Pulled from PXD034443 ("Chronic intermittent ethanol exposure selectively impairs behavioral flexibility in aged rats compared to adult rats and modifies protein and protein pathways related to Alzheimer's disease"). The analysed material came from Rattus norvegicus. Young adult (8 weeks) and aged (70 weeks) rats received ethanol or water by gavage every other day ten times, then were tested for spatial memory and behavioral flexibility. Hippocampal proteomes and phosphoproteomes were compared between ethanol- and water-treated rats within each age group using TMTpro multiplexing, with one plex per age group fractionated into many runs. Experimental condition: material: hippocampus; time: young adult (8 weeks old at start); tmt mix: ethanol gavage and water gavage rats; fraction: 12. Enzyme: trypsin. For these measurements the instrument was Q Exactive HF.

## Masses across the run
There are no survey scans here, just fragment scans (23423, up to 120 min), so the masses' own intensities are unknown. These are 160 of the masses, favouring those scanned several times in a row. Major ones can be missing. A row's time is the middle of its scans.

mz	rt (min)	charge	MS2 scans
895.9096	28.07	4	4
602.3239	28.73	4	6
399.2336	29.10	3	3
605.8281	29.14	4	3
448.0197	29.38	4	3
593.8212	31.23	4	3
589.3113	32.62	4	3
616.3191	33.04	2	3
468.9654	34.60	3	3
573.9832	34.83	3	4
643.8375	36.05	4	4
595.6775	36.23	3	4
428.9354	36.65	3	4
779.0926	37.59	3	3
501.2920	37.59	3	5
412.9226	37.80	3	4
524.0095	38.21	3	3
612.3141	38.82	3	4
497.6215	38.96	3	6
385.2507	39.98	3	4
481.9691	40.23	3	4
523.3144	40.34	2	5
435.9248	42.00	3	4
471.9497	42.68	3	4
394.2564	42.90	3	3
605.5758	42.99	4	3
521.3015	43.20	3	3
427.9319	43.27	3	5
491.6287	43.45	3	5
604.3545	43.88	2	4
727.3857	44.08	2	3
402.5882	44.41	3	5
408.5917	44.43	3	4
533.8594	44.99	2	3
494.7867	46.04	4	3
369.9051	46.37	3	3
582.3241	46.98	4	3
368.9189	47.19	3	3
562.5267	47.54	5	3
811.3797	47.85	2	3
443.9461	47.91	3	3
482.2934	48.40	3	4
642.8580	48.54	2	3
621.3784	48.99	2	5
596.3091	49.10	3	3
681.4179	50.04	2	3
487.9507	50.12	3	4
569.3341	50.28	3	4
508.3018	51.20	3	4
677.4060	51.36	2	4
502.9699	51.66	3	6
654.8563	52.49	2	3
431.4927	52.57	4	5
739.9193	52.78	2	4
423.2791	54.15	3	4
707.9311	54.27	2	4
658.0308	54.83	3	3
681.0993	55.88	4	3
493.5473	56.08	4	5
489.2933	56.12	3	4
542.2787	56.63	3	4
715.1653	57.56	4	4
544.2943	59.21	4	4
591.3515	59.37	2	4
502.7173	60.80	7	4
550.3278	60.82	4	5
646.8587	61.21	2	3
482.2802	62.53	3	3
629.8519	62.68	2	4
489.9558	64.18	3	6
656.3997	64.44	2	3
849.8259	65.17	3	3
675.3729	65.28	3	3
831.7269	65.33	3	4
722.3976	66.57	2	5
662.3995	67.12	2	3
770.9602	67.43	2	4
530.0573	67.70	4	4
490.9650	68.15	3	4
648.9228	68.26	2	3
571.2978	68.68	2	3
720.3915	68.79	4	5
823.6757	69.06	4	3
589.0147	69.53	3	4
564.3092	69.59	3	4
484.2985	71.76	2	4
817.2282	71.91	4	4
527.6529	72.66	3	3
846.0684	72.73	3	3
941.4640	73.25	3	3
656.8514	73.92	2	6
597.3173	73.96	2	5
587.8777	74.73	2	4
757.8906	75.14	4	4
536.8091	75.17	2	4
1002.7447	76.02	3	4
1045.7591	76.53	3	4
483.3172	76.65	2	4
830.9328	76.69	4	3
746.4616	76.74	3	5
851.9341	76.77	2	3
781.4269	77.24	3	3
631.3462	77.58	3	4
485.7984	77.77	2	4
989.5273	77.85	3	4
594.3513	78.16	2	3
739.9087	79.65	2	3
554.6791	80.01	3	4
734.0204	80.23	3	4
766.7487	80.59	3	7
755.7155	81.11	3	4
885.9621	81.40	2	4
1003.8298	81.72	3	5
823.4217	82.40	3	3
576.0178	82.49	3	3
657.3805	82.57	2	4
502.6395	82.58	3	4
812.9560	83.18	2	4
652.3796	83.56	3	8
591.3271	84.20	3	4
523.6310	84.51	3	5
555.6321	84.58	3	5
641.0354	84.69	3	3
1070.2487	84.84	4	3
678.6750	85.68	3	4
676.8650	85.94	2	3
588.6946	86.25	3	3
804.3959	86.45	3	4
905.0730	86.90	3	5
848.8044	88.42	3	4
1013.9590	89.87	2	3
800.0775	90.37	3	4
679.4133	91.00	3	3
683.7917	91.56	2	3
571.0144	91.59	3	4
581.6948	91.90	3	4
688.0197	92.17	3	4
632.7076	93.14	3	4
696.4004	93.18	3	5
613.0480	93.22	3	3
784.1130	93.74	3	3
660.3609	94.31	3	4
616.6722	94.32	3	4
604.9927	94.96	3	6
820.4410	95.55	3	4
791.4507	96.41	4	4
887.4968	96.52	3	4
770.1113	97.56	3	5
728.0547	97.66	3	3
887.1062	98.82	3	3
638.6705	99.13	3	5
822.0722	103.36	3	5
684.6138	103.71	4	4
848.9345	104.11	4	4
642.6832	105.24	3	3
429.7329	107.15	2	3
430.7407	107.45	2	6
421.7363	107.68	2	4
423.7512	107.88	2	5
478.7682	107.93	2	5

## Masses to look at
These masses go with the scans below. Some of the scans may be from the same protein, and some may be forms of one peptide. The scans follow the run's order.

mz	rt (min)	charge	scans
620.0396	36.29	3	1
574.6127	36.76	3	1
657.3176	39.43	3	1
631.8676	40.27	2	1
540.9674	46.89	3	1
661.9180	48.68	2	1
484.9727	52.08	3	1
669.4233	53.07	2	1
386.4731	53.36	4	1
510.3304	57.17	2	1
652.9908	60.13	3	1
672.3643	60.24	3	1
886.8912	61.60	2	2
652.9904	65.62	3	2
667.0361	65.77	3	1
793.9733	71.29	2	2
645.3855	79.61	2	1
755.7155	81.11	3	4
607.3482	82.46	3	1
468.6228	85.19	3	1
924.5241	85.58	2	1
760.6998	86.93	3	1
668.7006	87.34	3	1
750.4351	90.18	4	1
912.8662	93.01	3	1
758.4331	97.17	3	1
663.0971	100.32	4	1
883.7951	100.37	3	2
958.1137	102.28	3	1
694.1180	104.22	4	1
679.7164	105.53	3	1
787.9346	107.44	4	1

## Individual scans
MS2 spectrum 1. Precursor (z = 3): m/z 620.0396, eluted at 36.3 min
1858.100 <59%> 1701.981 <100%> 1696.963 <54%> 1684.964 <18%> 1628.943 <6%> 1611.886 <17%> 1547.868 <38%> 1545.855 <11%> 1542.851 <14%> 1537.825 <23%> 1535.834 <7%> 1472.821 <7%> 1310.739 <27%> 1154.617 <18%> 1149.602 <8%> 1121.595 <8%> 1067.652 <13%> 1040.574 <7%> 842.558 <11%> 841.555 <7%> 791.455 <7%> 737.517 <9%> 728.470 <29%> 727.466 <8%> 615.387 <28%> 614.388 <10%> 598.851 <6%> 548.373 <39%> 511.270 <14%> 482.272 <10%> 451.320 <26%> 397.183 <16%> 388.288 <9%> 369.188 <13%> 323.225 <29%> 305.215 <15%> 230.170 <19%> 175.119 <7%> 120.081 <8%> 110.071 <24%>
Top hit: (+304.21)-K(+304.21)MAQENPK(+304.21)
Confidence in the match: very strong
Other contenders: none close
From: SRY-box transcription factor 1 (Sox1, A0ABK0L5T4)
Marked peaks: 305.215: intact tag; 451.320: y1; 548.373: y2; 598.851: b5^2+; 737.517: b1; 791.455: y4; 1067.652: b4; 1121.595: y7; 1310.739: b6; 1858.100: precursor

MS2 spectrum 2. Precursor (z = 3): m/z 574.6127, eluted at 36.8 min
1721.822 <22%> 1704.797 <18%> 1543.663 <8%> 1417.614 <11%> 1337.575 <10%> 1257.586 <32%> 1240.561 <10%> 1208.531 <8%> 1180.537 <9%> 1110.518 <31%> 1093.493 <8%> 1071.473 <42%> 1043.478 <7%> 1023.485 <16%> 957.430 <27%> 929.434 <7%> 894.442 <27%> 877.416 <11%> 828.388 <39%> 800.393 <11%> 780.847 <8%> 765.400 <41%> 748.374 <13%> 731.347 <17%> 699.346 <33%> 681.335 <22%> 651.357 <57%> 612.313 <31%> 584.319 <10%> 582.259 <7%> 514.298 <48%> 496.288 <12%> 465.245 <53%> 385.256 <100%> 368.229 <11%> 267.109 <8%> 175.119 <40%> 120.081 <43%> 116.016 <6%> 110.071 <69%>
Top hit: (+304.21)-C(+57.02)FSEENHEPLR
Confidence in the match: very strong
Other contenders: none close
From: Vacuolar protein sorting-associated protein 35 (Vps35, A0A8I6AI89)
Marked peaks: 110.071: immonium H; 120.081: immonium F; 175.119: y1; 267.109: int HE; 368.229: y3-NH3; 385.256: y3; 465.245: b1; 496.288: y4-H2O; 514.298: y4; 584.319: a2; 612.313: b2; 651.357: y5; 681.335: b3-H2O; 699.346: b3; 748.374: y6-NH3; 765.400: y6; 800.393: a4; 828.388: b4; 877.416: y7-NH3; 894.442: y7; 929.434: a5; 957.430: b5; 1023.485: y8; 1043.478: a6; 1071.473: b6; 1093.493: y9-NH3; 1110.518: y9; 1180.537: a7; 1208.531: b7; 1240.561: y10-NH3; 1257.586: y10; 1337.575: b8; 1417.614: b9-NH3; 1721.822: precursor

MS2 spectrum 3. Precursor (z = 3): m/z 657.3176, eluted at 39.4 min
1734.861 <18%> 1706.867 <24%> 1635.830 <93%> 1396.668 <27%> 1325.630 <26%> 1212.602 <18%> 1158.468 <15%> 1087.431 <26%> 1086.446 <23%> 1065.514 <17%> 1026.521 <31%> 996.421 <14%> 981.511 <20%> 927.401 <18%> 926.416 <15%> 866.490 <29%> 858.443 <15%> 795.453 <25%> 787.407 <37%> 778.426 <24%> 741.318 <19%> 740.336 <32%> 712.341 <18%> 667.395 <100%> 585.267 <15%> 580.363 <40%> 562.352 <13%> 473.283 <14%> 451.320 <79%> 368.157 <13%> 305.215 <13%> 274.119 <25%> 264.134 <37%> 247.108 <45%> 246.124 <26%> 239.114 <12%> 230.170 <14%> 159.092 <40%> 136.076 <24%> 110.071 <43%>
Top hit: QYVETHWC(+57.02)AQSEK(+304.21)
Confidence in the match: very strong
Other contenders: none close
From: Importin 9 (Ipo9, D4A857)
Marked peaks: 110.071: immonium H; 136.076: immonium Y; 159.092: immonium W; 239.114: int TH; 264.134: a2; 274.119: b2-H2O; 305.215: intact tag; 368.157: int ETH; 451.320: y1; 562.352: y2-H2O; 580.363: y2; 667.395: y3; 740.336: b6-H2O; 741.318: b6-NH3; 778.426: y4-NH3; 795.453: y4; 866.490: y5; 926.416: b7-H2O; 927.401: b7-NH3; 1026.521: y6; 1086.446: b8-H2O; 1087.431: b8-NH3; 1158.468: b9-NH3; 1212.602: y7

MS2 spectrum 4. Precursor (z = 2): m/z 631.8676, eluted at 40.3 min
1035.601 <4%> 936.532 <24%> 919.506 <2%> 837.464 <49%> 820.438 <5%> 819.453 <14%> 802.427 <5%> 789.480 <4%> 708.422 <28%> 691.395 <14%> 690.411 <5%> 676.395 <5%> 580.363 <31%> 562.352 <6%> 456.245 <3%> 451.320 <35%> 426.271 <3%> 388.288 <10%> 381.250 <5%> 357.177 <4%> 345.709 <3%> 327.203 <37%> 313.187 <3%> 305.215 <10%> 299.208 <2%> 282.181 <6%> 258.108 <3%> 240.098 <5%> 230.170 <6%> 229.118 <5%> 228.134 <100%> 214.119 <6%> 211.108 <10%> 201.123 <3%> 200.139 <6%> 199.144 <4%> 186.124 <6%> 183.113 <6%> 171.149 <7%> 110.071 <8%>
Top hit: LNVVEQEK(+304.21)
Confidence in the match: very strong
Other contenders: none close
From: Alpha-enolase (Eno1, P04764)
Marked peaks: 171.149: int VV-CO; 186.124: int NV-CO; 199.144: int VV; 200.139: a2; 201.123: int VE-CO; 211.108: b2-NH3; 214.119: int NV; 228.134: b2; 229.118: int VE; 240.098: int EQ-H2O; 258.108: int EQ; 299.208: a3; 305.215: intact tag; 313.187: int NVV; 327.203: b3; 357.177: int VEQ; 426.271: b4; 451.320: y1; 456.245: int VVEQ; 562.352: y2-H2O; 580.363: y2; 690.411: y3-H2O; 691.395: y3-NH3; 708.422: y3; 819.453: y4-H2O; 820.438: y4-NH3; 837.464: y4; 919.506: y5-NH3; 936.532: y5; 1035.601: y6

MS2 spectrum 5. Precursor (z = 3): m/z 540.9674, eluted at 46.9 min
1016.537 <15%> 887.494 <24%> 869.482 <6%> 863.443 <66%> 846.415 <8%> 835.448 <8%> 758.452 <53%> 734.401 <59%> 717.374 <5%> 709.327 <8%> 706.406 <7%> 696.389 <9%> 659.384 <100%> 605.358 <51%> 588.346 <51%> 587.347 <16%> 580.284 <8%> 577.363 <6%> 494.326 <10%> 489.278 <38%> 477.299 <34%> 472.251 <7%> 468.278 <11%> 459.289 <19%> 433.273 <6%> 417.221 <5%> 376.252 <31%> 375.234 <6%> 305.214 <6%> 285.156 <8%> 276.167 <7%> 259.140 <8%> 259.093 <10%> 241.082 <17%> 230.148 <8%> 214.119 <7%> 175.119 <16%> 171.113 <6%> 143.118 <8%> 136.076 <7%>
Top hit: (+304.21)-ATQEEVAVNVTR
Confidence in the match: very strong
Other contenders: none close
From: Dedicator of cytokinesis 9 (Dock9, F1LSM8)
Marked peaks: 143.118: int VA-CO; 171.113: int VA; 175.119: y1; 214.119: int VN; 241.082: int EE-H2O; 259.093: int EE; 259.140: y2-NH3; 276.167: y2; 285.156: int AVN; 305.214: intact tag; 375.234: y3; 376.252: b1; 459.289: b2-H2O; 472.251: y4-NH3; 477.299: b2; 489.278: y4; 577.363: a3; 587.347: b3-H2O; 588.346: y5; 605.358: b3; 659.384: y6; 706.406: a4; 717.374: b4-NH3; 734.401: b4; 758.452: y7; 835.448: a5; 846.415: b5-NH3; 863.443: b5; 869.482: y8-H2O; 887.494: y8; 1016.537: y9

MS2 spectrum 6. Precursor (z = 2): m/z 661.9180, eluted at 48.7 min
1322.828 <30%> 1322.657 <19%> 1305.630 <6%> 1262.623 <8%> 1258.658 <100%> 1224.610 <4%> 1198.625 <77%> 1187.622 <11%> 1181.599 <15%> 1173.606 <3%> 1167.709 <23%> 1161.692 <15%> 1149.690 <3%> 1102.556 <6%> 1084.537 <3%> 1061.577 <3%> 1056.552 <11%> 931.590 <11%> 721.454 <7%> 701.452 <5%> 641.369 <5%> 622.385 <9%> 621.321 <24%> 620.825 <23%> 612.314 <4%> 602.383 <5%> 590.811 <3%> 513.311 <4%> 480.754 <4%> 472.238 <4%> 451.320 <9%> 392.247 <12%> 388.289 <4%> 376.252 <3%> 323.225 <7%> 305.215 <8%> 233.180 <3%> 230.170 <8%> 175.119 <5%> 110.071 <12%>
Top hit: (+304.21)-SPIVGNK(+304.21)
Confidence in the match: strong
Other contenders: none close
From: Unc-80 homolog, NALCN channel complex subunit (Unc80, D3ZXX3)
Marked peaks: 305.215: intact tag; 392.247: b1; 451.320: y1; 602.383: b3; 622.385: y3; 701.452: b4; 721.454: y4; 931.590: y6; 1322.828: precursor

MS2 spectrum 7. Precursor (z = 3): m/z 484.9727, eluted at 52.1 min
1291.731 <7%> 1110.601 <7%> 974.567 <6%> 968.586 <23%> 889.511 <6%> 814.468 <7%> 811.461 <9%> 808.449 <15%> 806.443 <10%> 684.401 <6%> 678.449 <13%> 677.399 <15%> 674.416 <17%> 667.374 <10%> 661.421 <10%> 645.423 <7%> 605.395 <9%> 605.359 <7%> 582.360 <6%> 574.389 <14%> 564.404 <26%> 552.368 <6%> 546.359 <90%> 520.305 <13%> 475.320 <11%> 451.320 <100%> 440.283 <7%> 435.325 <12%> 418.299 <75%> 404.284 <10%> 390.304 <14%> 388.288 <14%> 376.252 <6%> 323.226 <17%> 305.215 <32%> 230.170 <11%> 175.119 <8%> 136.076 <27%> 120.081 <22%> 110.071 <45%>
Top hit: (+304.21)-LQQTNLK(+304.21)
Confidence in the match: very strong
Other contenders: none close
From: Sacsin (Sacs, D4A1D3)
Marked peaks: 305.215: intact tag; 390.304: a1; 418.299: b1; 451.320: y1; 546.359: b2; 564.404: y2; 661.421: y3-NH3; 674.416: b3; 678.449: y3; 889.511: b5

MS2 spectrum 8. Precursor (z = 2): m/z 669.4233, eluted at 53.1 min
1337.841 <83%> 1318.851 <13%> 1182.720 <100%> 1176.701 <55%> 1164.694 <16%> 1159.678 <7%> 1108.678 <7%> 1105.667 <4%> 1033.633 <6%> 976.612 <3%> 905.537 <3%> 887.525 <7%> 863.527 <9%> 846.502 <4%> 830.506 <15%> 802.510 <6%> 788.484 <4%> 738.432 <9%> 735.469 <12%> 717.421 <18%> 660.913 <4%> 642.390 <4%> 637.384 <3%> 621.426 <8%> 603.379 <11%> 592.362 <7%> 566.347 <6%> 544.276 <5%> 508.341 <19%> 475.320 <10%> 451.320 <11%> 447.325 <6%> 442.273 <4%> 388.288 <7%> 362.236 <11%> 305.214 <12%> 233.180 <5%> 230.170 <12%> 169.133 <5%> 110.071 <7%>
Top hit: (+304.21)-GIQNLGK(+304.21)
Confidence in the match: very strong
Other contenders: none close
From: Sacsin (Sacs, D4A1D3)
Marked peaks: 305.214: intact tag; 362.236: b1; 447.325: a2; 451.320: y1; 475.320: b2; 508.341: y2; 603.379: b3; 621.426: y3; 660.913: precursor-NH3^2+; 717.421: b4; 735.469: y4; 802.510: a5; 830.506: b5; 846.502: y5-NH3; 863.527: y5; 887.525: b6; 976.612: y6; 1337.841: precursor

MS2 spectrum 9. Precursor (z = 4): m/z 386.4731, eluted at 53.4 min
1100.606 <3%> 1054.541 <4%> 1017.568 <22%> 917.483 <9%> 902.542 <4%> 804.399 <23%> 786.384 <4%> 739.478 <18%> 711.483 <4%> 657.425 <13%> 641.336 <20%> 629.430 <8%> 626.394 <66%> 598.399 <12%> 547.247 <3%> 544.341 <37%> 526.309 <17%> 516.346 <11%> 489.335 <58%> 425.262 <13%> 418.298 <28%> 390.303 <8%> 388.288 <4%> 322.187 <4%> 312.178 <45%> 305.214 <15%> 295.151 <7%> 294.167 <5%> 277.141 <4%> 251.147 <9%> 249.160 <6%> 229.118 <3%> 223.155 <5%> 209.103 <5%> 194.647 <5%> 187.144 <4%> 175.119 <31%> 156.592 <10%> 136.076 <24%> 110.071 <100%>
Top hit: (+304.21)-LAHLYDTLHR
Confidence in the match: very strong
Other contenders: none close
From: Dedicator of cytokinesis 9 (Dock9, F1LSM8)
Marked peaks: 110.071: immonium H; 136.076: immonium Y; 156.592: y2^2+; 175.119: y1; 209.103: int AH; 294.167: y2-H2O; 295.151: y2-NH3; 305.214: intact tag; 312.178: y2; 322.187: int AHL; 390.303: a1; 418.298: b1; 425.262: y3; 489.335: b2; 526.309: y4; 598.399: a3; 626.394: b3; 641.336: y5; 711.483: a4; 739.478: b4; 786.384: y6-H2O; 804.399: y6; 902.542: b5; 917.483: y7; 1017.568: b6; 1054.541: y8; 1100.606: b7-H2O

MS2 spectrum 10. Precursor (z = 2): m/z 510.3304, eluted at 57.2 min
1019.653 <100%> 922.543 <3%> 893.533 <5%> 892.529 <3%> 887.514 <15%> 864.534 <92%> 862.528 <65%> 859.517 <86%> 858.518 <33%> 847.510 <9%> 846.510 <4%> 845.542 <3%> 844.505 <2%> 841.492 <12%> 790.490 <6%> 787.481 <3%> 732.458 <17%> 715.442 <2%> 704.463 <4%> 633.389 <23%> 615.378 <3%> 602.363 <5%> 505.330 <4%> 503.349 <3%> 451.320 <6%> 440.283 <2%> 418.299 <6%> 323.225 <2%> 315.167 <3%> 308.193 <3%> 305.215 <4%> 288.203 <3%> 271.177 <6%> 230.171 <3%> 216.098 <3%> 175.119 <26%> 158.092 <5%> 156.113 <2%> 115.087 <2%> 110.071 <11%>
Top hit: (+304.21)-LSGAVLR
Confidence in the match: strong
Other contenders: (+304.21)-LSGAVIR (very weak)
From: H/ACA ribonucleoprotein complex subunit (Gar1, A0A8L2R9E9)
Marked peaks (top candidate): 158.092: y1-NH3; 175.119: y1; 271.177: y2-NH3; 288.203: y2; 305.215: intact tag; 418.299: b1; 505.330: b2; 602.363: y6; 615.378: b4-H2O; 633.389: b4; 704.463: a5; 732.458: b5; 845.542: b6; 1019.653: precursor

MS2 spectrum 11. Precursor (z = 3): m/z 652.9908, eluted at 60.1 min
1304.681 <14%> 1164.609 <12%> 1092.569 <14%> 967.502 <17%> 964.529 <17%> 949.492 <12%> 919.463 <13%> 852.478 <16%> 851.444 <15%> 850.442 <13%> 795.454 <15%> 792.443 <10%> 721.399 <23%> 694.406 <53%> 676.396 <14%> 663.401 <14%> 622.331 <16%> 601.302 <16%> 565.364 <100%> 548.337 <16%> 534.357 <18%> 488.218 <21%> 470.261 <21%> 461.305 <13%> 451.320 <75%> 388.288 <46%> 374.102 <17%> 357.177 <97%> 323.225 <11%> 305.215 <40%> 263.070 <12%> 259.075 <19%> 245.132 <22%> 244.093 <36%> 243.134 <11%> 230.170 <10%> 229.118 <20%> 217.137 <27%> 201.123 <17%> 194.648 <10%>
Top hit: IDQLMIEM(+15.99)DGTENK(+304.21)
Confidence in the match: strong
Other contenders: none close
From: Alpha-enolase (Eno1, P04764)
Marked peaks: 201.123: a2; 217.137: int LM-CO; 229.118: b2; 243.134: int IE; 244.093: int DQ; 245.132: int LM; 263.070: int M(+15.99)D; 305.215: intact tag; 357.177: b3; 451.320: y1; 470.261: b4; 488.218: int DQLM; 548.337: y2-NH3; 565.364: y2; 601.302: b5; 676.396: y3-H2O; 694.406: y3; 795.454: y4; 852.478: y5; 949.492: y6-H2O; 967.502: y6

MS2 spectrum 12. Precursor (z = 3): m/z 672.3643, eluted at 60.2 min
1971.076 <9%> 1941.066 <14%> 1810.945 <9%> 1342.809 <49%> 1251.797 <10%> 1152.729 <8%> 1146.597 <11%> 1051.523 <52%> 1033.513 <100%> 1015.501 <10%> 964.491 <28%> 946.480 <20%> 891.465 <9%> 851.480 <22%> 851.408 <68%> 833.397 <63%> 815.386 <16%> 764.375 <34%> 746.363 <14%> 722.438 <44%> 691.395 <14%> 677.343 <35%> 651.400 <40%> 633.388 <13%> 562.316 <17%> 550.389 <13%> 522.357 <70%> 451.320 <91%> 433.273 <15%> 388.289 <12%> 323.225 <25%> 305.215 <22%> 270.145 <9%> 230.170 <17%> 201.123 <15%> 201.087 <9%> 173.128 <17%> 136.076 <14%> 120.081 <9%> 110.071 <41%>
Top hit: (+304.21)-QEDSSLSLEAEAK(+304.21)
Confidence in the match: very strong
Other contenders: none close
From: Upstream-binding protein 1 (Ubp1, A0A8I6GFC7)
Marked peaks: 173.128: int SL-CO; 201.087: int EA; 201.123: int SL; 305.215: intact tag; 433.273: b1; 451.320: y1; 522.357: y2; 562.316: b2; 633.388: y3-H2O; 651.400: y3; 677.343: b3; 722.438: y4; 746.363: b4-H2O; 764.375: b4; 833.397: b5-H2O; 851.408: b5; 851.480: y5; 946.480: b6-H2O; 964.491: b6; 1033.513: b7-H2O; 1051.523: b7; 1146.597: b8-H2O

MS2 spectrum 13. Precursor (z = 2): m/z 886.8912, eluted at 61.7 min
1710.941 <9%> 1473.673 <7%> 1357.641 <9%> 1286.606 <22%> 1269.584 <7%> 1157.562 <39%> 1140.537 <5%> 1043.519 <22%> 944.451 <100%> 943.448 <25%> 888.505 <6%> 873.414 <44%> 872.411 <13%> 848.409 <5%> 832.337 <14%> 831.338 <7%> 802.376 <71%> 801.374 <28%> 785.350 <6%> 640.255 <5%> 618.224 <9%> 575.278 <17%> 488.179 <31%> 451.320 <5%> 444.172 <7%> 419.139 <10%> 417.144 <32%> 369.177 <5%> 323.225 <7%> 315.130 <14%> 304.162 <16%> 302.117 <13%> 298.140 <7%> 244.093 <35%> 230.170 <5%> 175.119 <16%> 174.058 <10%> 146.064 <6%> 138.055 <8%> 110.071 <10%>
Top hit: (+42.01)-MQDAENVAAPEAAEER
Confidence in the match: very strong
Other contenders: none close
From: Eukaryotic translation initiation factor 3 subunit B (Eif3b, Q4G061)
Marked peaks: 146.064: a1; 174.058: b1; 175.119: y1; 298.140: int APE; 302.117: b2; 304.162: y2; 315.130: int QDA; 369.177: int AAPE; 417.144: b3; 444.172: int QDAE; 488.179: b4; 575.278: y5; 801.374: y7; 872.411: y8; 943.448: y9

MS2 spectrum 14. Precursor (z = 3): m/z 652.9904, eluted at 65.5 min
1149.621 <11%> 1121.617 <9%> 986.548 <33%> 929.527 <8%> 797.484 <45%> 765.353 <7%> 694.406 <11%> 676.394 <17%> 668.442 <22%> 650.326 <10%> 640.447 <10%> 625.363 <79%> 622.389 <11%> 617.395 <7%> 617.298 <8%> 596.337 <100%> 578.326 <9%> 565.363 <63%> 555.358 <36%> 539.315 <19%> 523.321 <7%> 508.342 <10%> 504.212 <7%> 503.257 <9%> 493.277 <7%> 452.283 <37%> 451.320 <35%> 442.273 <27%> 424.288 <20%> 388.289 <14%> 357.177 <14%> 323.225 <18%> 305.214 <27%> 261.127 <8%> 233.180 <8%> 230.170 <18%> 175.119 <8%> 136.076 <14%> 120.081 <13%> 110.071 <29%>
The same precursor as scan 11, but 5 min later. A modification may sit on another residue here, which would move the fragments between the two sites. Shared peaks include that scan's b3, y1, y2 and y3.
Top hit: IDQLM(+15.99)IEMDGTENK(+304.21)
Confidence in the match: strong
Other contenders: none close
From: Alpha-enolase (Eno1, P04764)
Marked peaks: 305.214: intact tag; 357.177: b3; 451.320: y1; 565.363: y2; 617.298: b5; 676.394: y3-H2O; 694.406: y3

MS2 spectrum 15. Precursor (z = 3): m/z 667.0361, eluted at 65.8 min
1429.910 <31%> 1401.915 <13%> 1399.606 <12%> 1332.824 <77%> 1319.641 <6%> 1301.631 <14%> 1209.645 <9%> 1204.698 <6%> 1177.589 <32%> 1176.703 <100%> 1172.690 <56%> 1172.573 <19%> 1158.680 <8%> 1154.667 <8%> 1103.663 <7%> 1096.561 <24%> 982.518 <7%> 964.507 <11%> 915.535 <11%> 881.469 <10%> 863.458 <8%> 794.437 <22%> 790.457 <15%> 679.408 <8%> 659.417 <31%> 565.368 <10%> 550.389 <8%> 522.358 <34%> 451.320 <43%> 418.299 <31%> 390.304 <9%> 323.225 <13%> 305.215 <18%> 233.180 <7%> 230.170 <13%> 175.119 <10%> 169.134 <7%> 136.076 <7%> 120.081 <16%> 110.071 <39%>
Top hit: (+304.21)-IFNDSTNIMHAK(+304.21)
Confidence in the match: very strong
Other contenders: none close
From: Cytochrome P450 4F1 (Cyp4f1, P33274) (or a close relative)
Marked peaks: 110.071: immonium H; 120.081: immonium F; 305.215: intact tag; 390.304: a1; 418.299: b1; 451.320: y1; 522.358: y2; 565.368: b2; 659.417: y3; 679.408: b3; 790.457: y4; 794.437: b4; 863.458: b5-H2O; 881.469: b5; 964.507: b6-H2O; 982.518: b6; 1096.561: b7; 1209.645: b8

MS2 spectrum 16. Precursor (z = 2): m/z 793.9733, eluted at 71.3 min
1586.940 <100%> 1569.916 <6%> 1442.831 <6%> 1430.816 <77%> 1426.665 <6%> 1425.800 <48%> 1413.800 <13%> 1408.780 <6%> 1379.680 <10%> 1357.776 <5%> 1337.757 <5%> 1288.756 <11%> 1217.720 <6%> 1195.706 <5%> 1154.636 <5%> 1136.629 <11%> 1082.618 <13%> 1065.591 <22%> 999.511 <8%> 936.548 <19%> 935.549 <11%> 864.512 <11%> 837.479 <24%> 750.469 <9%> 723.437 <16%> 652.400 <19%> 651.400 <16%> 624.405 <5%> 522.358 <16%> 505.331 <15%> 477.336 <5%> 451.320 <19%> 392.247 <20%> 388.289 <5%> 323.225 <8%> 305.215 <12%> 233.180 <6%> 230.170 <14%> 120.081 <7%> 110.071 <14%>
Top hit: (+304.21)-SIFANVEAK(+304.21)
Confidence in the match: very strong
Other contenders: none close
From: WASH complex subunit 4 (Washc4, A0ABK0LHS6)
Marked peaks: 120.081: immonium F; 305.215: intact tag; 392.247: b1; 451.320: y1; 477.336: a2; 505.331: b2; 522.358: y2; 624.405: a3; 651.400: y3; 652.400: b3; 723.437: b4; 750.469: y4; 837.479: b5; 864.512: y5; 935.549: y6; 936.548: b6; 1065.591: b7; 1082.618: y7; 1136.629: b8; 1195.706: y8; 1586.940: precursor

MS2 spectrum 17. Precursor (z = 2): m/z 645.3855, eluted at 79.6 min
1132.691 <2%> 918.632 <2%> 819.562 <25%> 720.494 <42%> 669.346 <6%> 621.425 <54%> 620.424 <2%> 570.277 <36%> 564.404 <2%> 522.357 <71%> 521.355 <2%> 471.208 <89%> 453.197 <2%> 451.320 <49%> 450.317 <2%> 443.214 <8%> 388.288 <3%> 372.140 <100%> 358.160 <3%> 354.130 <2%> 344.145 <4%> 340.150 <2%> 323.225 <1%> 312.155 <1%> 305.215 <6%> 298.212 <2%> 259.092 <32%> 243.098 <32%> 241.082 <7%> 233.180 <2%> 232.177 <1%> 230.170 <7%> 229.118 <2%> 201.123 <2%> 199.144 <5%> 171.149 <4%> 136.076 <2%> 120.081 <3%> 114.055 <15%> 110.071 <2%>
Top hit: (+42.01)-AEEVVVVAK(+304.21)
Confidence in the match: very strong
Other contenders: none close
From: Cytoplasmic protein (Nck1, A0A9K3Y859)
Marked peaks: 114.055: b1; 171.149: int VV-CO; 199.144: int VV; 201.123: int EV-CO; 229.118: int EV; 241.082: int EE-H2O; 243.098: b2; 259.092: int EE; 298.212: int VVV; 305.215: intact tag; 340.150: int EEV-H2O; 344.145: a3; 354.130: b3-H2O; 358.160: int EEV; 372.140: b3; 443.214: a4; 451.320: y1; 453.197: b4-H2O; 471.208: b4; 522.357: y2; 570.277: b5; 621.425: y3; 669.346: b6; 720.494: y4; 819.562: y5; 918.632: y6

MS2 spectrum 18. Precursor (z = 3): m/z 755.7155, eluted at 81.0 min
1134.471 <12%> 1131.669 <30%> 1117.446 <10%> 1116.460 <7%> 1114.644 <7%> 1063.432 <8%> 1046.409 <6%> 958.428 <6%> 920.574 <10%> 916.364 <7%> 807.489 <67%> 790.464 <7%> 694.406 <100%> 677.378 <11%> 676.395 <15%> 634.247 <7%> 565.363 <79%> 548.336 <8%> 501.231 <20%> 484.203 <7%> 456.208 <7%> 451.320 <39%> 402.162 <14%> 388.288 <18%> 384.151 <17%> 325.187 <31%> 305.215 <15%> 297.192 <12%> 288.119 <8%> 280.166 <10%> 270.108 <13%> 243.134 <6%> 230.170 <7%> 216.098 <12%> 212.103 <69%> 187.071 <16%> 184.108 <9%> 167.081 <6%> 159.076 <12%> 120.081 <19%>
Top hit: DATNVGDEGGFAPNILENK(+304.21)
Confidence in the match: very strong
Other contenders: none close
From: Alpha-enolase (Eno1, P04764)
Marked peaks: 120.081: immonium F; 159.076: a2; 184.108: int PN-CO; 187.071: b2; 212.103: int PN; 216.098: int TN; 243.134: int LE; 270.108: b3-H2O; 288.119: b3; 305.215: intact tag; 325.187: int PNI; 384.151: b4-H2O; 402.162: b4; 451.320: y1; 484.203: b5-NH3; 501.231: b5; 548.336: y2-NH3; 565.363: y2; 676.395: y3-H2O; 677.378: y3-NH3; 694.406: y3; 790.464: y4-NH3; 807.489: y4; 916.364: b10; 920.574: y5; 1046.409: b11-NH3; 1063.432: b11; 1114.644: y7-NH3; 1116.460: b12-H2O; 1117.446: b12-NH3; 1131.669: y7; 1134.471: b12

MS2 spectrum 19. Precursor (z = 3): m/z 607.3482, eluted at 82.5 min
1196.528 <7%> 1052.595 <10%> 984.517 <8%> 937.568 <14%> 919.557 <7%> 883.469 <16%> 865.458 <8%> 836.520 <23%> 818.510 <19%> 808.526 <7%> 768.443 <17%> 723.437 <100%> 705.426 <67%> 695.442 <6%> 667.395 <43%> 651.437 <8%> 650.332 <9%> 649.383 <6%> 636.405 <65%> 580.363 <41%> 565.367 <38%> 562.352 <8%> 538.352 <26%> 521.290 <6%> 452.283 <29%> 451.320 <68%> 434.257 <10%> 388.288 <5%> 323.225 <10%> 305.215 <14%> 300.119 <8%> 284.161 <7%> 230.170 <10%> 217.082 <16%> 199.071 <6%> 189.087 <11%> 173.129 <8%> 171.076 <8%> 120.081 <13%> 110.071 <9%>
Top hit: (+304.21)-FLASLTDTSEK(+304.21)
Confidence in the match: very strong
Other contenders: none close
From: Sacsin (Sacs, D4A1D3)
Marked peaks: 120.081: immonium F; 171.076: int TS-H2O; 189.087: int TS; 199.071: int TD-H2O; 217.082: int TD; 305.215: intact tag; 451.320: y1; 452.283: b1; 562.352: y2-H2O; 565.367: b2; 580.363: y2; 636.405: b3; 649.383: y3-H2O; 667.395: y3; 695.442: a4; 705.426: b4-H2O; 723.437: b4; 768.443: y4; 808.526: a5; 818.510: b5-H2O; 836.520: b5; 865.458: y5-H2O; 883.469: y5; 919.557: b6-H2O; 937.568: b6; 984.517: y6; 1052.595: b7

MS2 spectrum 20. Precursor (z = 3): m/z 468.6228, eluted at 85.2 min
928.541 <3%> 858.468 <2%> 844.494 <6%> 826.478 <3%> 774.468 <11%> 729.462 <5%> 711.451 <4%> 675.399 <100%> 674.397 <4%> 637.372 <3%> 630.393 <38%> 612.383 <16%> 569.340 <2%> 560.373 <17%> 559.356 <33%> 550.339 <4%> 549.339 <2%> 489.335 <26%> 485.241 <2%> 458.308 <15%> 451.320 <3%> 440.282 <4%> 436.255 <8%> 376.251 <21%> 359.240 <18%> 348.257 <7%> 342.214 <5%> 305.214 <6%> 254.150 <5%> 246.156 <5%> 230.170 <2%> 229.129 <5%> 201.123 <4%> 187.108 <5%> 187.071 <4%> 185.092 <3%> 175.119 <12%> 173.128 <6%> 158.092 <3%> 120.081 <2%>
Top hit: (+304.21)-ALADVATVLAR
Confidence in the match: very strong
Other contenders: none close
From: Nicastrin (Ncstn, Q8CGU6)
Marked peaks: 158.092: y1-NH3; 173.128: int TV-CO; 175.119: y1; 187.071: int AD; 201.123: int TV; 229.129: y2-NH3; 246.156: y2; 305.214: intact tag; 342.214: y3-NH3; 348.257: a1; 359.240: y3; 376.251: b1; 458.308: y4; 489.335: b2; 559.356: y5; 560.373: b3; 612.383: y6-H2O; 630.393: y6; 675.399: b4; 711.451: y7-H2O; 729.462: y7; 774.468: b5; 826.478: y8-H2O; 844.494: y8; 928.541: b7-H2O

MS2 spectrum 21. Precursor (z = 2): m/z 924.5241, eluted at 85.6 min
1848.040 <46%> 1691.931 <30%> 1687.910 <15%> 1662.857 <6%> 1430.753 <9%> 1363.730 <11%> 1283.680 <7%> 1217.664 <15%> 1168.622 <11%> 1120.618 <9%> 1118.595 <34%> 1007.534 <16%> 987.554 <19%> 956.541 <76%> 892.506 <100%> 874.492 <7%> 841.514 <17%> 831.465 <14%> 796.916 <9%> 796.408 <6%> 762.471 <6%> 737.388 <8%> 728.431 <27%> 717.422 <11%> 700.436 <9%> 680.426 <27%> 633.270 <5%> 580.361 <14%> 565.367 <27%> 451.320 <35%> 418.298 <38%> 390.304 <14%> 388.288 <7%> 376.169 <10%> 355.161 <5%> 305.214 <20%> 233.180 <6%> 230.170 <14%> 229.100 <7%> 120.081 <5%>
Top hit: (+304.21)-LFYLDPDTQK(+304.21)
Confidence in the match: very strong
Other contenders: none close
From: Dedicator of cytokinesis 9 (Dock9, F1LSM8)
Marked peaks: 120.081: immonium F; 305.214: intact tag; 390.304: a1; 418.298: b1; 451.320: y1; 565.367: b2; 680.426: y3; 700.436: a3; 728.431: b3; 841.514: b4; 874.492: y5-H2O; 892.506: y5; 956.541: b5; 1007.534: y6; 1120.618: y7; 1168.622: b7; 1283.680: y8; 1430.753: y9; 1848.040: precursor

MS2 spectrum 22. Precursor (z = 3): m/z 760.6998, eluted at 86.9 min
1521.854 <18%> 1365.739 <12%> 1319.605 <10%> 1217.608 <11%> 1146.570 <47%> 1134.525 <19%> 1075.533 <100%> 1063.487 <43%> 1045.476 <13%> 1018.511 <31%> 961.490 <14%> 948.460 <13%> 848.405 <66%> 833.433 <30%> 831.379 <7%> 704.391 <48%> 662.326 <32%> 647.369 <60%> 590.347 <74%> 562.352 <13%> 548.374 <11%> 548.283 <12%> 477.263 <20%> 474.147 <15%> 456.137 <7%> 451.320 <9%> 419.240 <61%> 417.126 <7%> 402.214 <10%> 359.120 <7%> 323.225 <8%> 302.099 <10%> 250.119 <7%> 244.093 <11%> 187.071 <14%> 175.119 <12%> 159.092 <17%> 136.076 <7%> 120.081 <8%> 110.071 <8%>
Top hit: (+304.21)-N(+0.98)GLGGEDDAAGGLWNEPFR
Confidence in the match: strong
Other contenders: none close
From: Non-lysosomal glucosylceramidase (Gba2, Q5M868)
Marked peaks: 120.081: immonium F; 159.092: immonium W; 175.119: y1; 187.071: int GE; 244.093: int NE; 302.099: int GED; 359.120: int GGED; 402.214: y3-NH3; 417.126: int GEDD; 419.240: y3; 477.263: b2; 548.283: y4; 562.352: a3; 590.347: b3; 647.369: b4; 662.326: y5; 704.391: b5; 831.379: y6-NH3; 833.433: b6; 848.405: y6; 948.460: b7; 961.490: y7; 1018.511: y8; 1045.476: b8-H2O; 1063.487: b8; 1075.533: y9; 1134.525: b9; 1146.570: y10; 1217.608: y11; 1319.605: b12

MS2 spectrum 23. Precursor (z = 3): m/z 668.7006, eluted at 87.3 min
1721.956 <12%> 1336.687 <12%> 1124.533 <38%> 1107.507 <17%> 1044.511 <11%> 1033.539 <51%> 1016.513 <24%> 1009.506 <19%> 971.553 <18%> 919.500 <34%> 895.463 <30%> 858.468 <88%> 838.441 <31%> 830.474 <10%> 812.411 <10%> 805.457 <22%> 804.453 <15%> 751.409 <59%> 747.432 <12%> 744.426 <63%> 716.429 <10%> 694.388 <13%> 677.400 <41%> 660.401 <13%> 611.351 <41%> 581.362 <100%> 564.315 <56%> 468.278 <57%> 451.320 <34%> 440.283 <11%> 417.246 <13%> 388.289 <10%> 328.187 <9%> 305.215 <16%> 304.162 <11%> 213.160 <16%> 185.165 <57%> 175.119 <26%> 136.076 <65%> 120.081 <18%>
Top hit: (+304.21)-YLYNLNNQIFIER
Confidence in the match: very strong
Other contenders: none close
From: WASH complex subunit 4 (Washc4, A0ABK0LHS6)
Marked peaks: 120.081: immonium F; 136.076: immonium Y; 175.119: y1; 304.162: y2; 305.215: intact tag; 417.246: y3; 440.283: a1; 468.278: b1; 564.315: y4; 581.362: b2; 677.400: y5; 716.429: a3; 744.426: b3; 805.457: y6; 830.474: a4; 858.468: b4; 919.500: y7; 971.553: b5; 1016.513: y8-NH3; 1033.539: y8

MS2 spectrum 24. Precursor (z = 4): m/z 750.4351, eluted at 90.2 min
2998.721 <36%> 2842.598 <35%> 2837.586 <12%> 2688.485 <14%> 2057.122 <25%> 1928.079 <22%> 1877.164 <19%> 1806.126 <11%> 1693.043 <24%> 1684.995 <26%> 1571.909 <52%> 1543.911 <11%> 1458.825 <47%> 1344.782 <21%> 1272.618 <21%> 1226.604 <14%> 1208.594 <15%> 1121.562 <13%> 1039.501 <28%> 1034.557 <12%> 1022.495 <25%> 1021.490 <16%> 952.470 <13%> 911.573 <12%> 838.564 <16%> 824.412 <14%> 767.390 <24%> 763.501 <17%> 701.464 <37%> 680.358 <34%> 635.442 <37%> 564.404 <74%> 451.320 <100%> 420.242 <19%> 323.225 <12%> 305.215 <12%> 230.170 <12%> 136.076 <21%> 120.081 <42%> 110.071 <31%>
Top hit: (+304.21)-TK(+304.21)PFFDNLLQDELQHLK(+304.21)
Confidence in the match: very strong
Other contenders: none close
From: Sacsin (Sacs, D4A1D3)
Marked peaks: 110.071: immonium H; 120.081: immonium F; 305.215: intact tag; 451.320: y1; 564.404: y2; 701.464: y3; 838.564: b2; 1344.782: b6; 1458.825: b7; 1543.911: a8; 1571.909: b8; 1684.995: b9; 1928.079: b11; 2057.122: b12; 2998.721: precursor
Probably co-isolated: (+304.21)-DPYSGQSVSLFQALK(+304.21), 3+, precursor 750.09. Ions: 635.442: y3; 680.358: b3; 763.501: y4; 767.390: b4; 824.412: b5; 952.470: b6; 1039.501: b7

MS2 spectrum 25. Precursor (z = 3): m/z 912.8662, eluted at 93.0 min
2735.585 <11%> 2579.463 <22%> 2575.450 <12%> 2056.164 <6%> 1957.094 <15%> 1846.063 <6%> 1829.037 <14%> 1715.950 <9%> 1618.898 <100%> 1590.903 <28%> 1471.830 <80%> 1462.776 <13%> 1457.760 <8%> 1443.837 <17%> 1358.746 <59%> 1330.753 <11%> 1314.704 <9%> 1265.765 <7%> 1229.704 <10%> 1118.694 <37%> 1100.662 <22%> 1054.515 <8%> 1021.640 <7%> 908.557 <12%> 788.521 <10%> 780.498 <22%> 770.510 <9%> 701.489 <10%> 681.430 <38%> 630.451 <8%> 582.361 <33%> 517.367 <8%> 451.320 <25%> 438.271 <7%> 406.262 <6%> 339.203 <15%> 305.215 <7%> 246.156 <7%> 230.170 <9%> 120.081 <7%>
Top hit: (+304.21)-TFK(+304.21)DEELFPLQVVMK(+304.21)
Confidence in the match: very strong
Other contenders: none close
From: WASH complex subunit 4 (Washc4, A0ABK0LHS6)
Marked peaks: 120.081: immonium F; 305.215: intact tag; 339.203: int PLQ; 406.262: b1; 438.271: int PLQV; 451.320: y1; 582.361: y2; 681.430: y3; 780.498: y4; 908.557: y5; 1021.640: y6; 1100.662: b4; 1118.694: y7; 1229.704: b5; 1265.765: y8; 1330.753: a6; 1358.746: b6; 1443.837: a7; 1471.830: b7; 1590.903: a8; 1618.898: b8; 1715.950: b9; 1829.037: b10; 1957.094: b11; 2056.164: b12

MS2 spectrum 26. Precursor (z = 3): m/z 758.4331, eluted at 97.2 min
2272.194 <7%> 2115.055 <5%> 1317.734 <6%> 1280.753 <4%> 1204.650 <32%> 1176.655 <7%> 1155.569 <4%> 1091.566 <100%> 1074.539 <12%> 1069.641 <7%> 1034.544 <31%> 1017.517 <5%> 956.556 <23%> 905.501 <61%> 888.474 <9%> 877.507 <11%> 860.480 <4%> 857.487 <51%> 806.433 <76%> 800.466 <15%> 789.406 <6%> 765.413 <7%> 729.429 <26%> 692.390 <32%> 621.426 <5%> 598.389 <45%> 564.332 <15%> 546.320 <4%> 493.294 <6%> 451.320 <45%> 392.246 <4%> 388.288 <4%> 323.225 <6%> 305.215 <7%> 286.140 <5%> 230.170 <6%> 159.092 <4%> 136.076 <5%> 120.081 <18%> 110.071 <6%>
Top hit: (+304.21)-STAQNVEGIIVGAMFK(+304.21)
Confidence in the match: very strong
Other contenders: none close
From: Unc-80 homolog, NALCN channel complex subunit (Unc80, D3ZXX3)
Marked peaks: 120.081: immonium F; 286.140: int VEG; 305.215: intact tag; 392.246: b1; 451.320: y1; 493.294: b2; 546.320: b3-H2O; 564.332: b3; 598.389: y2; 692.390: b4; 729.429: y3; 789.406: b5-NH3; 800.466: y4; 806.433: b5; 857.487: y5; 877.507: a6; 888.474: b6-NH3; 905.501: b6; 956.556: y6; 1017.517: b7-NH3; 1034.544: b7; 1069.641: y7; 1074.539: b8-NH3; 1091.566: b8; 1176.655: a9; 1204.650: b9; 1317.734: b10

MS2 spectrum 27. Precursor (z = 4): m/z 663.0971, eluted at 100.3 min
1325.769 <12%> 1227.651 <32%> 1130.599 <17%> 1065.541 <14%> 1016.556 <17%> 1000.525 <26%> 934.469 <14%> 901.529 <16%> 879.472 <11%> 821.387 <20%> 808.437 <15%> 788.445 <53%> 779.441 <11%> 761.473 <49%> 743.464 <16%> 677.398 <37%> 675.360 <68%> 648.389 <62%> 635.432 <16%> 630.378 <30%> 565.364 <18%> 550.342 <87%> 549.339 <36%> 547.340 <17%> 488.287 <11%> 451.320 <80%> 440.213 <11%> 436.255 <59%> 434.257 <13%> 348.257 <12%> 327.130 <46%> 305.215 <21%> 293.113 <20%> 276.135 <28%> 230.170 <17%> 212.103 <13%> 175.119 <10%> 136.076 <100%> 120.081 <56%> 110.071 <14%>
Top hit: (+304.21)-MIQMAGEIADGMAYLNANK(+304.21)
Confidence in the match: strong
Other contenders: none close
From: Insulin-like growth factor 1 receptor (Igf1r, P24062)
Marked peaks: 136.076: immonium Y; 305.215: intact tag; 436.255: b1; 451.320: y1; 549.339: b2; 565.364: y2; 677.398: b3; 808.437: b4; 879.472: b5; 1065.541: b7

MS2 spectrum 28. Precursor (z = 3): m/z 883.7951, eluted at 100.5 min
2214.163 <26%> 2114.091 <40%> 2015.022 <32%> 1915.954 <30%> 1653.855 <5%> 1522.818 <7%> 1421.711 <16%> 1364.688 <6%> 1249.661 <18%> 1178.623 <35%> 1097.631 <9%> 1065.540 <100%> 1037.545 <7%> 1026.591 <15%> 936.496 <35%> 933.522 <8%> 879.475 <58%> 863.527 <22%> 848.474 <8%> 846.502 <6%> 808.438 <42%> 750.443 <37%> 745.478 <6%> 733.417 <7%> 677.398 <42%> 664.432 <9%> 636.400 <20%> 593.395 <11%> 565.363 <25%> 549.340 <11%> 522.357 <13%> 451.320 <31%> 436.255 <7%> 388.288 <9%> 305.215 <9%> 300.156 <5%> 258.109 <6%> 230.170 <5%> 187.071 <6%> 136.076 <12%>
Same neutral mass as scan 27, at another charge and at about the same time. The peaks in common include scan 27's b1, b2, b3, b4, b5, b7, y1 and y2.
Top hit: (+304.21)-MIQMAGEIADGMAYLNANK(+304.21)
Confidence in the match: very strong
Other contenders: none close
From: Insulin-like growth factor 1 receptor (Igf1r, P24062)
Marked peaks: 136.076: immonium Y; 187.071: int GE; 258.109: int AGE; 300.156: int GEI; 305.215: intact tag; 436.255: b1; 451.320: y1; 549.340: b2; 565.363: y2; 636.400: y3; 677.398: b3; 733.417: y4-NH3; 750.443: y4; 808.438: b4; 846.502: y5-NH3; 863.527: y5; 879.475: b5; 936.496: b6; 1026.591: y6; 1037.545: a7; 1065.540: b7; 1097.631: y7; 1178.623: b8; 1249.661: b9; 1364.688: b10; 1421.711: b11

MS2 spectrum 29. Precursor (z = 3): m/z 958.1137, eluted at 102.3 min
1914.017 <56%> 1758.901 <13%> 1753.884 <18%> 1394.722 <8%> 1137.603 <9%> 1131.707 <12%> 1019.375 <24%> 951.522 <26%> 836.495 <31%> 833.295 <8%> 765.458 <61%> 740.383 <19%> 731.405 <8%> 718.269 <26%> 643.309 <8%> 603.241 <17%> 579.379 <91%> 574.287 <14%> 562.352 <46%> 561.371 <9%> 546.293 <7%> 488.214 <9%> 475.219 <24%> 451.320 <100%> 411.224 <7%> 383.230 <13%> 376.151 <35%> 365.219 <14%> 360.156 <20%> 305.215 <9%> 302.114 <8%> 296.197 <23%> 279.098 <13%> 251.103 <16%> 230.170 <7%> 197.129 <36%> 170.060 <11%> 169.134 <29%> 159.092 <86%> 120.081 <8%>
Top hit: DYPVVSIEDPFDQDDWDAWQK(+304.21)
Confidence in the match: very strong
Other contenders: none close
From: Alpha-enolase (Eno1, P04764)
Marked peaks: 120.081: immonium F; 159.092: immonium W; 169.134: int PV-CO; 197.129: int PV; 251.103: a2; 279.098: b2; 296.197: int PVV; 302.114: int DW; 305.215: intact tag; 360.156: int DPF; 376.151: b3; 383.230: y3^2+; 451.320: y1; 475.219: b4; 488.214: int PFDQ; 546.293: a5; 561.371: y2-H2O; 562.352: y2-NH3; 574.287: b5; 579.379: y2; 603.241: int PFDQD; 643.309: b6-H2O; 718.269: int PFDQDD; 765.458: y3; 836.495: y4; 951.522: y5; 1137.603: y6

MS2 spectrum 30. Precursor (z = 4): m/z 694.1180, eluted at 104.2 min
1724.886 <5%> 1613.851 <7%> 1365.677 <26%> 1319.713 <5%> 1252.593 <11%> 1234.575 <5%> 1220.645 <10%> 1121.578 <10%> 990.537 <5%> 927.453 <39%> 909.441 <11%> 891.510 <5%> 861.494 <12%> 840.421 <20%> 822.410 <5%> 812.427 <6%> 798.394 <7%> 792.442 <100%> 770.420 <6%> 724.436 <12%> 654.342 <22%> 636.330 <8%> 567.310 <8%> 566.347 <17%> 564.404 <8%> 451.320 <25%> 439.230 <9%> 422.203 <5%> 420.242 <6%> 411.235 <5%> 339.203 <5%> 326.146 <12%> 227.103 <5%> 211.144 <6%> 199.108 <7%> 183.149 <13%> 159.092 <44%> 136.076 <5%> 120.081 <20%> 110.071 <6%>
Top hit: (+304.21)-DFSWSPGGNIIAFWVPEDK(+304.21)
Confidence in the match: very strong
Other contenders: none close
From: Eukaryotic translation initiation factor 3 subunit B (Eif3b, Q4G061)
Marked peaks: 120.081: immonium F; 159.092: immonium W; 199.108: int PE-CO; 227.103: int PE; 326.146: int PGGN; 420.242: b1; 439.230: int PGGNI; 451.320: y1; 566.347: y2; 567.310: b2; 636.330: b3-H2O; 654.342: b3; 792.442: y4; 812.427: a4; 822.410: b4-H2O; 840.421: b4; 891.510: y5; 909.441: b5-H2O; 927.453: b5; 1234.575: b9-H2O; 1252.593: b9; 1365.677: b10

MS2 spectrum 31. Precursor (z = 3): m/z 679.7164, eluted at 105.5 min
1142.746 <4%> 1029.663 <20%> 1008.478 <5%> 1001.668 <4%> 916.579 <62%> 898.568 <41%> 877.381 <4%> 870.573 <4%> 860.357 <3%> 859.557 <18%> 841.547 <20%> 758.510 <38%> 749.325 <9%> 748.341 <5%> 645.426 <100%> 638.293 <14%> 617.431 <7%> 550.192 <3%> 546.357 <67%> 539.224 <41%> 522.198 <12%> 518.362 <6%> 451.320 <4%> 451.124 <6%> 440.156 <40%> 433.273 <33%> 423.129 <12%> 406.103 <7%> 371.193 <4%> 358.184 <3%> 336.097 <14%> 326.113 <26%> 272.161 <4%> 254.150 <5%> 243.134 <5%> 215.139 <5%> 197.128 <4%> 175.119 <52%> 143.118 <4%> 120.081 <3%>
Top hit: (+304.21)-QIVLTGILEQVVNC(+47.98)R
Confidence in the match: strong
Other contenders: none close
From: Vacuolar protein sorting-associated protein 35 (Vps35, A0A8I6AI89)
Marked peaks: 175.119: y1; 197.128: int LT-H2O; 215.139: int LT; 243.134: int LE; 254.150: int LTG-H2O; 272.161: int LTG; 326.113: y2; 371.193: int LEQ; 423.129: y3-NH3; 433.273: b1; 440.156: y3; 518.362: a2; 522.198: y4-NH3; 539.224: y4; 546.357: b2; 617.431: a3; 638.293: y5; 645.426: b3; 749.325: y6-NH3; 758.510: b4; 841.547: b5-H2O; 859.557: b5; 877.381: y7-H2O; 898.568: b6-H2O; 916.579: b6; 1001.668: a7; 1008.478: y8; 1029.663: b7; 1142.746: b8

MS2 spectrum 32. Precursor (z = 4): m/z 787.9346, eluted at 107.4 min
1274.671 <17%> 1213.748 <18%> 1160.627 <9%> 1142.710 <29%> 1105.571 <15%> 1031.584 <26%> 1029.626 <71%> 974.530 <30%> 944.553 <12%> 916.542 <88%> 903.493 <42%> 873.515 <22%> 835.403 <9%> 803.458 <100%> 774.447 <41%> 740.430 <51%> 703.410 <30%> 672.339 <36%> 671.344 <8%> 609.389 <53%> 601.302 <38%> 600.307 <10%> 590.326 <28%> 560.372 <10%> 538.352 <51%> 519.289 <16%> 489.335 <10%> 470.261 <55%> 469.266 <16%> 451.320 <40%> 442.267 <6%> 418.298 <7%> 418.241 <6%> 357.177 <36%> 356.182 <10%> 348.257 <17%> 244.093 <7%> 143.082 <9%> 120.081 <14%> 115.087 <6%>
Top hit: (+304.21)-IAAQDLLLAVATDFQNESAVALATAATR
Confidence in the match: very strong
Other contenders: none close
From: Importin 9 (Ipo9, D4A857)
Marked peaks: 115.087: int AA-CO; 120.081: immonium F; 143.082: int AA; 244.093: int QD; 357.177: int QDL; 418.241: y4; 418.298: b1; 470.261: int QDLL; 489.335: b2; 519.289: y5; 560.372: b3; 590.326: y6; 703.410: y7; 774.447: y8; 803.458: b5; 873.515: y9; 916.542: b6; 944.553: y10; 1029.626: b7; 1031.584: y11; 1142.710: b8; 1160.627: y12; 1213.748: b9; 1274.671: y13

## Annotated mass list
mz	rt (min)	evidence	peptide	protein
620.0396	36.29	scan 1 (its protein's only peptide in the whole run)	(+304.21)-K(+304.21)MAQENPK(+304.21)	Sox1 (rests on one peptide)
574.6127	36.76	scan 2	(+304.21)-C(+57.02)FSEENHEPLR	Vps35
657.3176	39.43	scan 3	QYVETHWC(+57.02)AQSEK(+304.21)	Ipo9
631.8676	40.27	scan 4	LNVVEQEK(+304.21)	Eno1
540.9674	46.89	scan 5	(+304.21)-ATQEEVAVNVTR	Dock9
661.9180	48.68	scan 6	(+304.21)-SPIVGNK(+304.21)	Unc80
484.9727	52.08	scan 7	(+304.21)-LQQTNLK(+304.21)	Sacs
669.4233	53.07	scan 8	(+304.21)-GIQNLGK(+304.21)	Sacs
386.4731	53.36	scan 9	(+304.21)-LAHLYDTLHR	Dock9
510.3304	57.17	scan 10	(+304.21)-LSGAVLR	Gar1
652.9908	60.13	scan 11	IDQLMIEM(+15.99)DGTENK(+304.21)	Eno1
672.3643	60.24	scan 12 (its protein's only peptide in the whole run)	(+304.21)-QEDSSLSLEAEAK(+304.21)	Ubp1 (rests on one peptide)
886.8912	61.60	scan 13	(+42.01)-MQDAENVAAPEAAEER	Eif3b
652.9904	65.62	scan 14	IDQLM(+15.99)IEMDGTENK(+304.21)	Eno1
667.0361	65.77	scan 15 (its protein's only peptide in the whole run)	(+304.21)-IFNDSTNIMHAK(+304.21)	Cyp4f1 (or a close relative) (rests on one peptide)
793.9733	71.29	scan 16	(+304.21)-SIFANVEAK(+304.21)	Washc4
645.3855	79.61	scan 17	(+42.01)-AEEVVVVAK(+304.21)	Nck1
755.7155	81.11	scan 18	DATNVGDEGGFAPNILENK(+304.21)	Eno1
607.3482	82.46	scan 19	(+304.21)-FLASLTDTSEK(+304.21)	Sacs
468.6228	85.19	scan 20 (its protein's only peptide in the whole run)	(+304.21)-ALADVATVLAR	Ncstn (rests on one peptide)
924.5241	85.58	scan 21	(+304.21)-LFYLDPDTQK(+304.21)	Dock9
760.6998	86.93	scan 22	(+304.21)-N(+0.98)GLGGEDDAAGGLWNEPFR	Gba2
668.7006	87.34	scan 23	(+304.21)-YLYNLNNQIFIER	Washc4
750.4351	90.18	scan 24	(+304.21)-TK(+304.21)PFFDNLLQDELQHLK(+304.21)	Sacs
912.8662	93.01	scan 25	(+304.21)-TFK(+304.21)DEELFPLQVVMK(+304.21)	Washc4
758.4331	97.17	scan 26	(+304.21)-STAQNVEGIIVGAMFK(+304.21)	Unc80
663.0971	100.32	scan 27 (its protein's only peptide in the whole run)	(+304.21)-MIQMAGEIADGMAYLNANK(+304.21)	Igf1r (rests on one peptide)
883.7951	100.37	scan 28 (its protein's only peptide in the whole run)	(+304.21)-MIQMAGEIADGMAYLNANK(+304.21)	Igf1r (rests on one peptide)
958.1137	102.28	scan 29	DYPVVSIEDPFDQDDWDAWQK(+304.21)	Eno1
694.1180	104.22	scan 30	(+304.21)-DFSWSPGGNIIAFWVPEDK(+304.21)	Eif3b
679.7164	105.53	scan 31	(+304.21)-QIVLTGILEQVVNC(+47.98)R	Vps35
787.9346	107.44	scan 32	(+304.21)-IAAQDLLLAVATDFQNESAVALATAATR	Ipo9

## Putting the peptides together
- Scans 2 and 31: 2 peptides of Vacuolar protein sorting-associated protein 35 (Vps35, A0A8I6AI89). These scans cover residues 240-254 and 640-650 of its 796 residues.
- Scans 3 and 32: 2 peptides of Importin 9 (Ipo9, D4A857). These scans cover residues 83-95 and 400-427 of its 1041 residues.
- Scans 4, 11, 14, 18 and 29: 4 peptides of Alpha-enolase (Eno1, P04764). These scans cover residues 82-103, 203-221 and 286-306 of its 434 residues.
- Scans 5, 9 and 21: 3 peptides of Dedicator of cytokinesis 9 (Dock9, F1LSM8). These scans cover residues 337-346, 879-890 and 1777-1786 of its 2116 residues.
- Scans 6 and 26: 2 peptides of Unc-80 homolog, NALCN channel complex subunit (Unc80, D3ZXX3). These scans cover residues 900-915 and 1264-1270 of its 3332 residues.
- Scans 7, 8, 19 and 24: 4 peptides of Sacsin (Sacs, D4A1D3). These scans cover residues 916-926, 2613-2619, 3033-3049 and 3131-3137 of its 4590 residues.
- Scans 13 and 30: 2 peptides of Eukaryotic translation initiation factor 3 subunit B (Eif3b, Q4G061). These scans cover residues 1-16 and 452-470 of its 797 residues.
- Scans 16, 23 and 25: 3 peptides of WASH complex subunit 4 (Washc4, A0ABK0LHS6). These scans cover residues 294-302, 571-585 and 796-808 of its 1188 residues.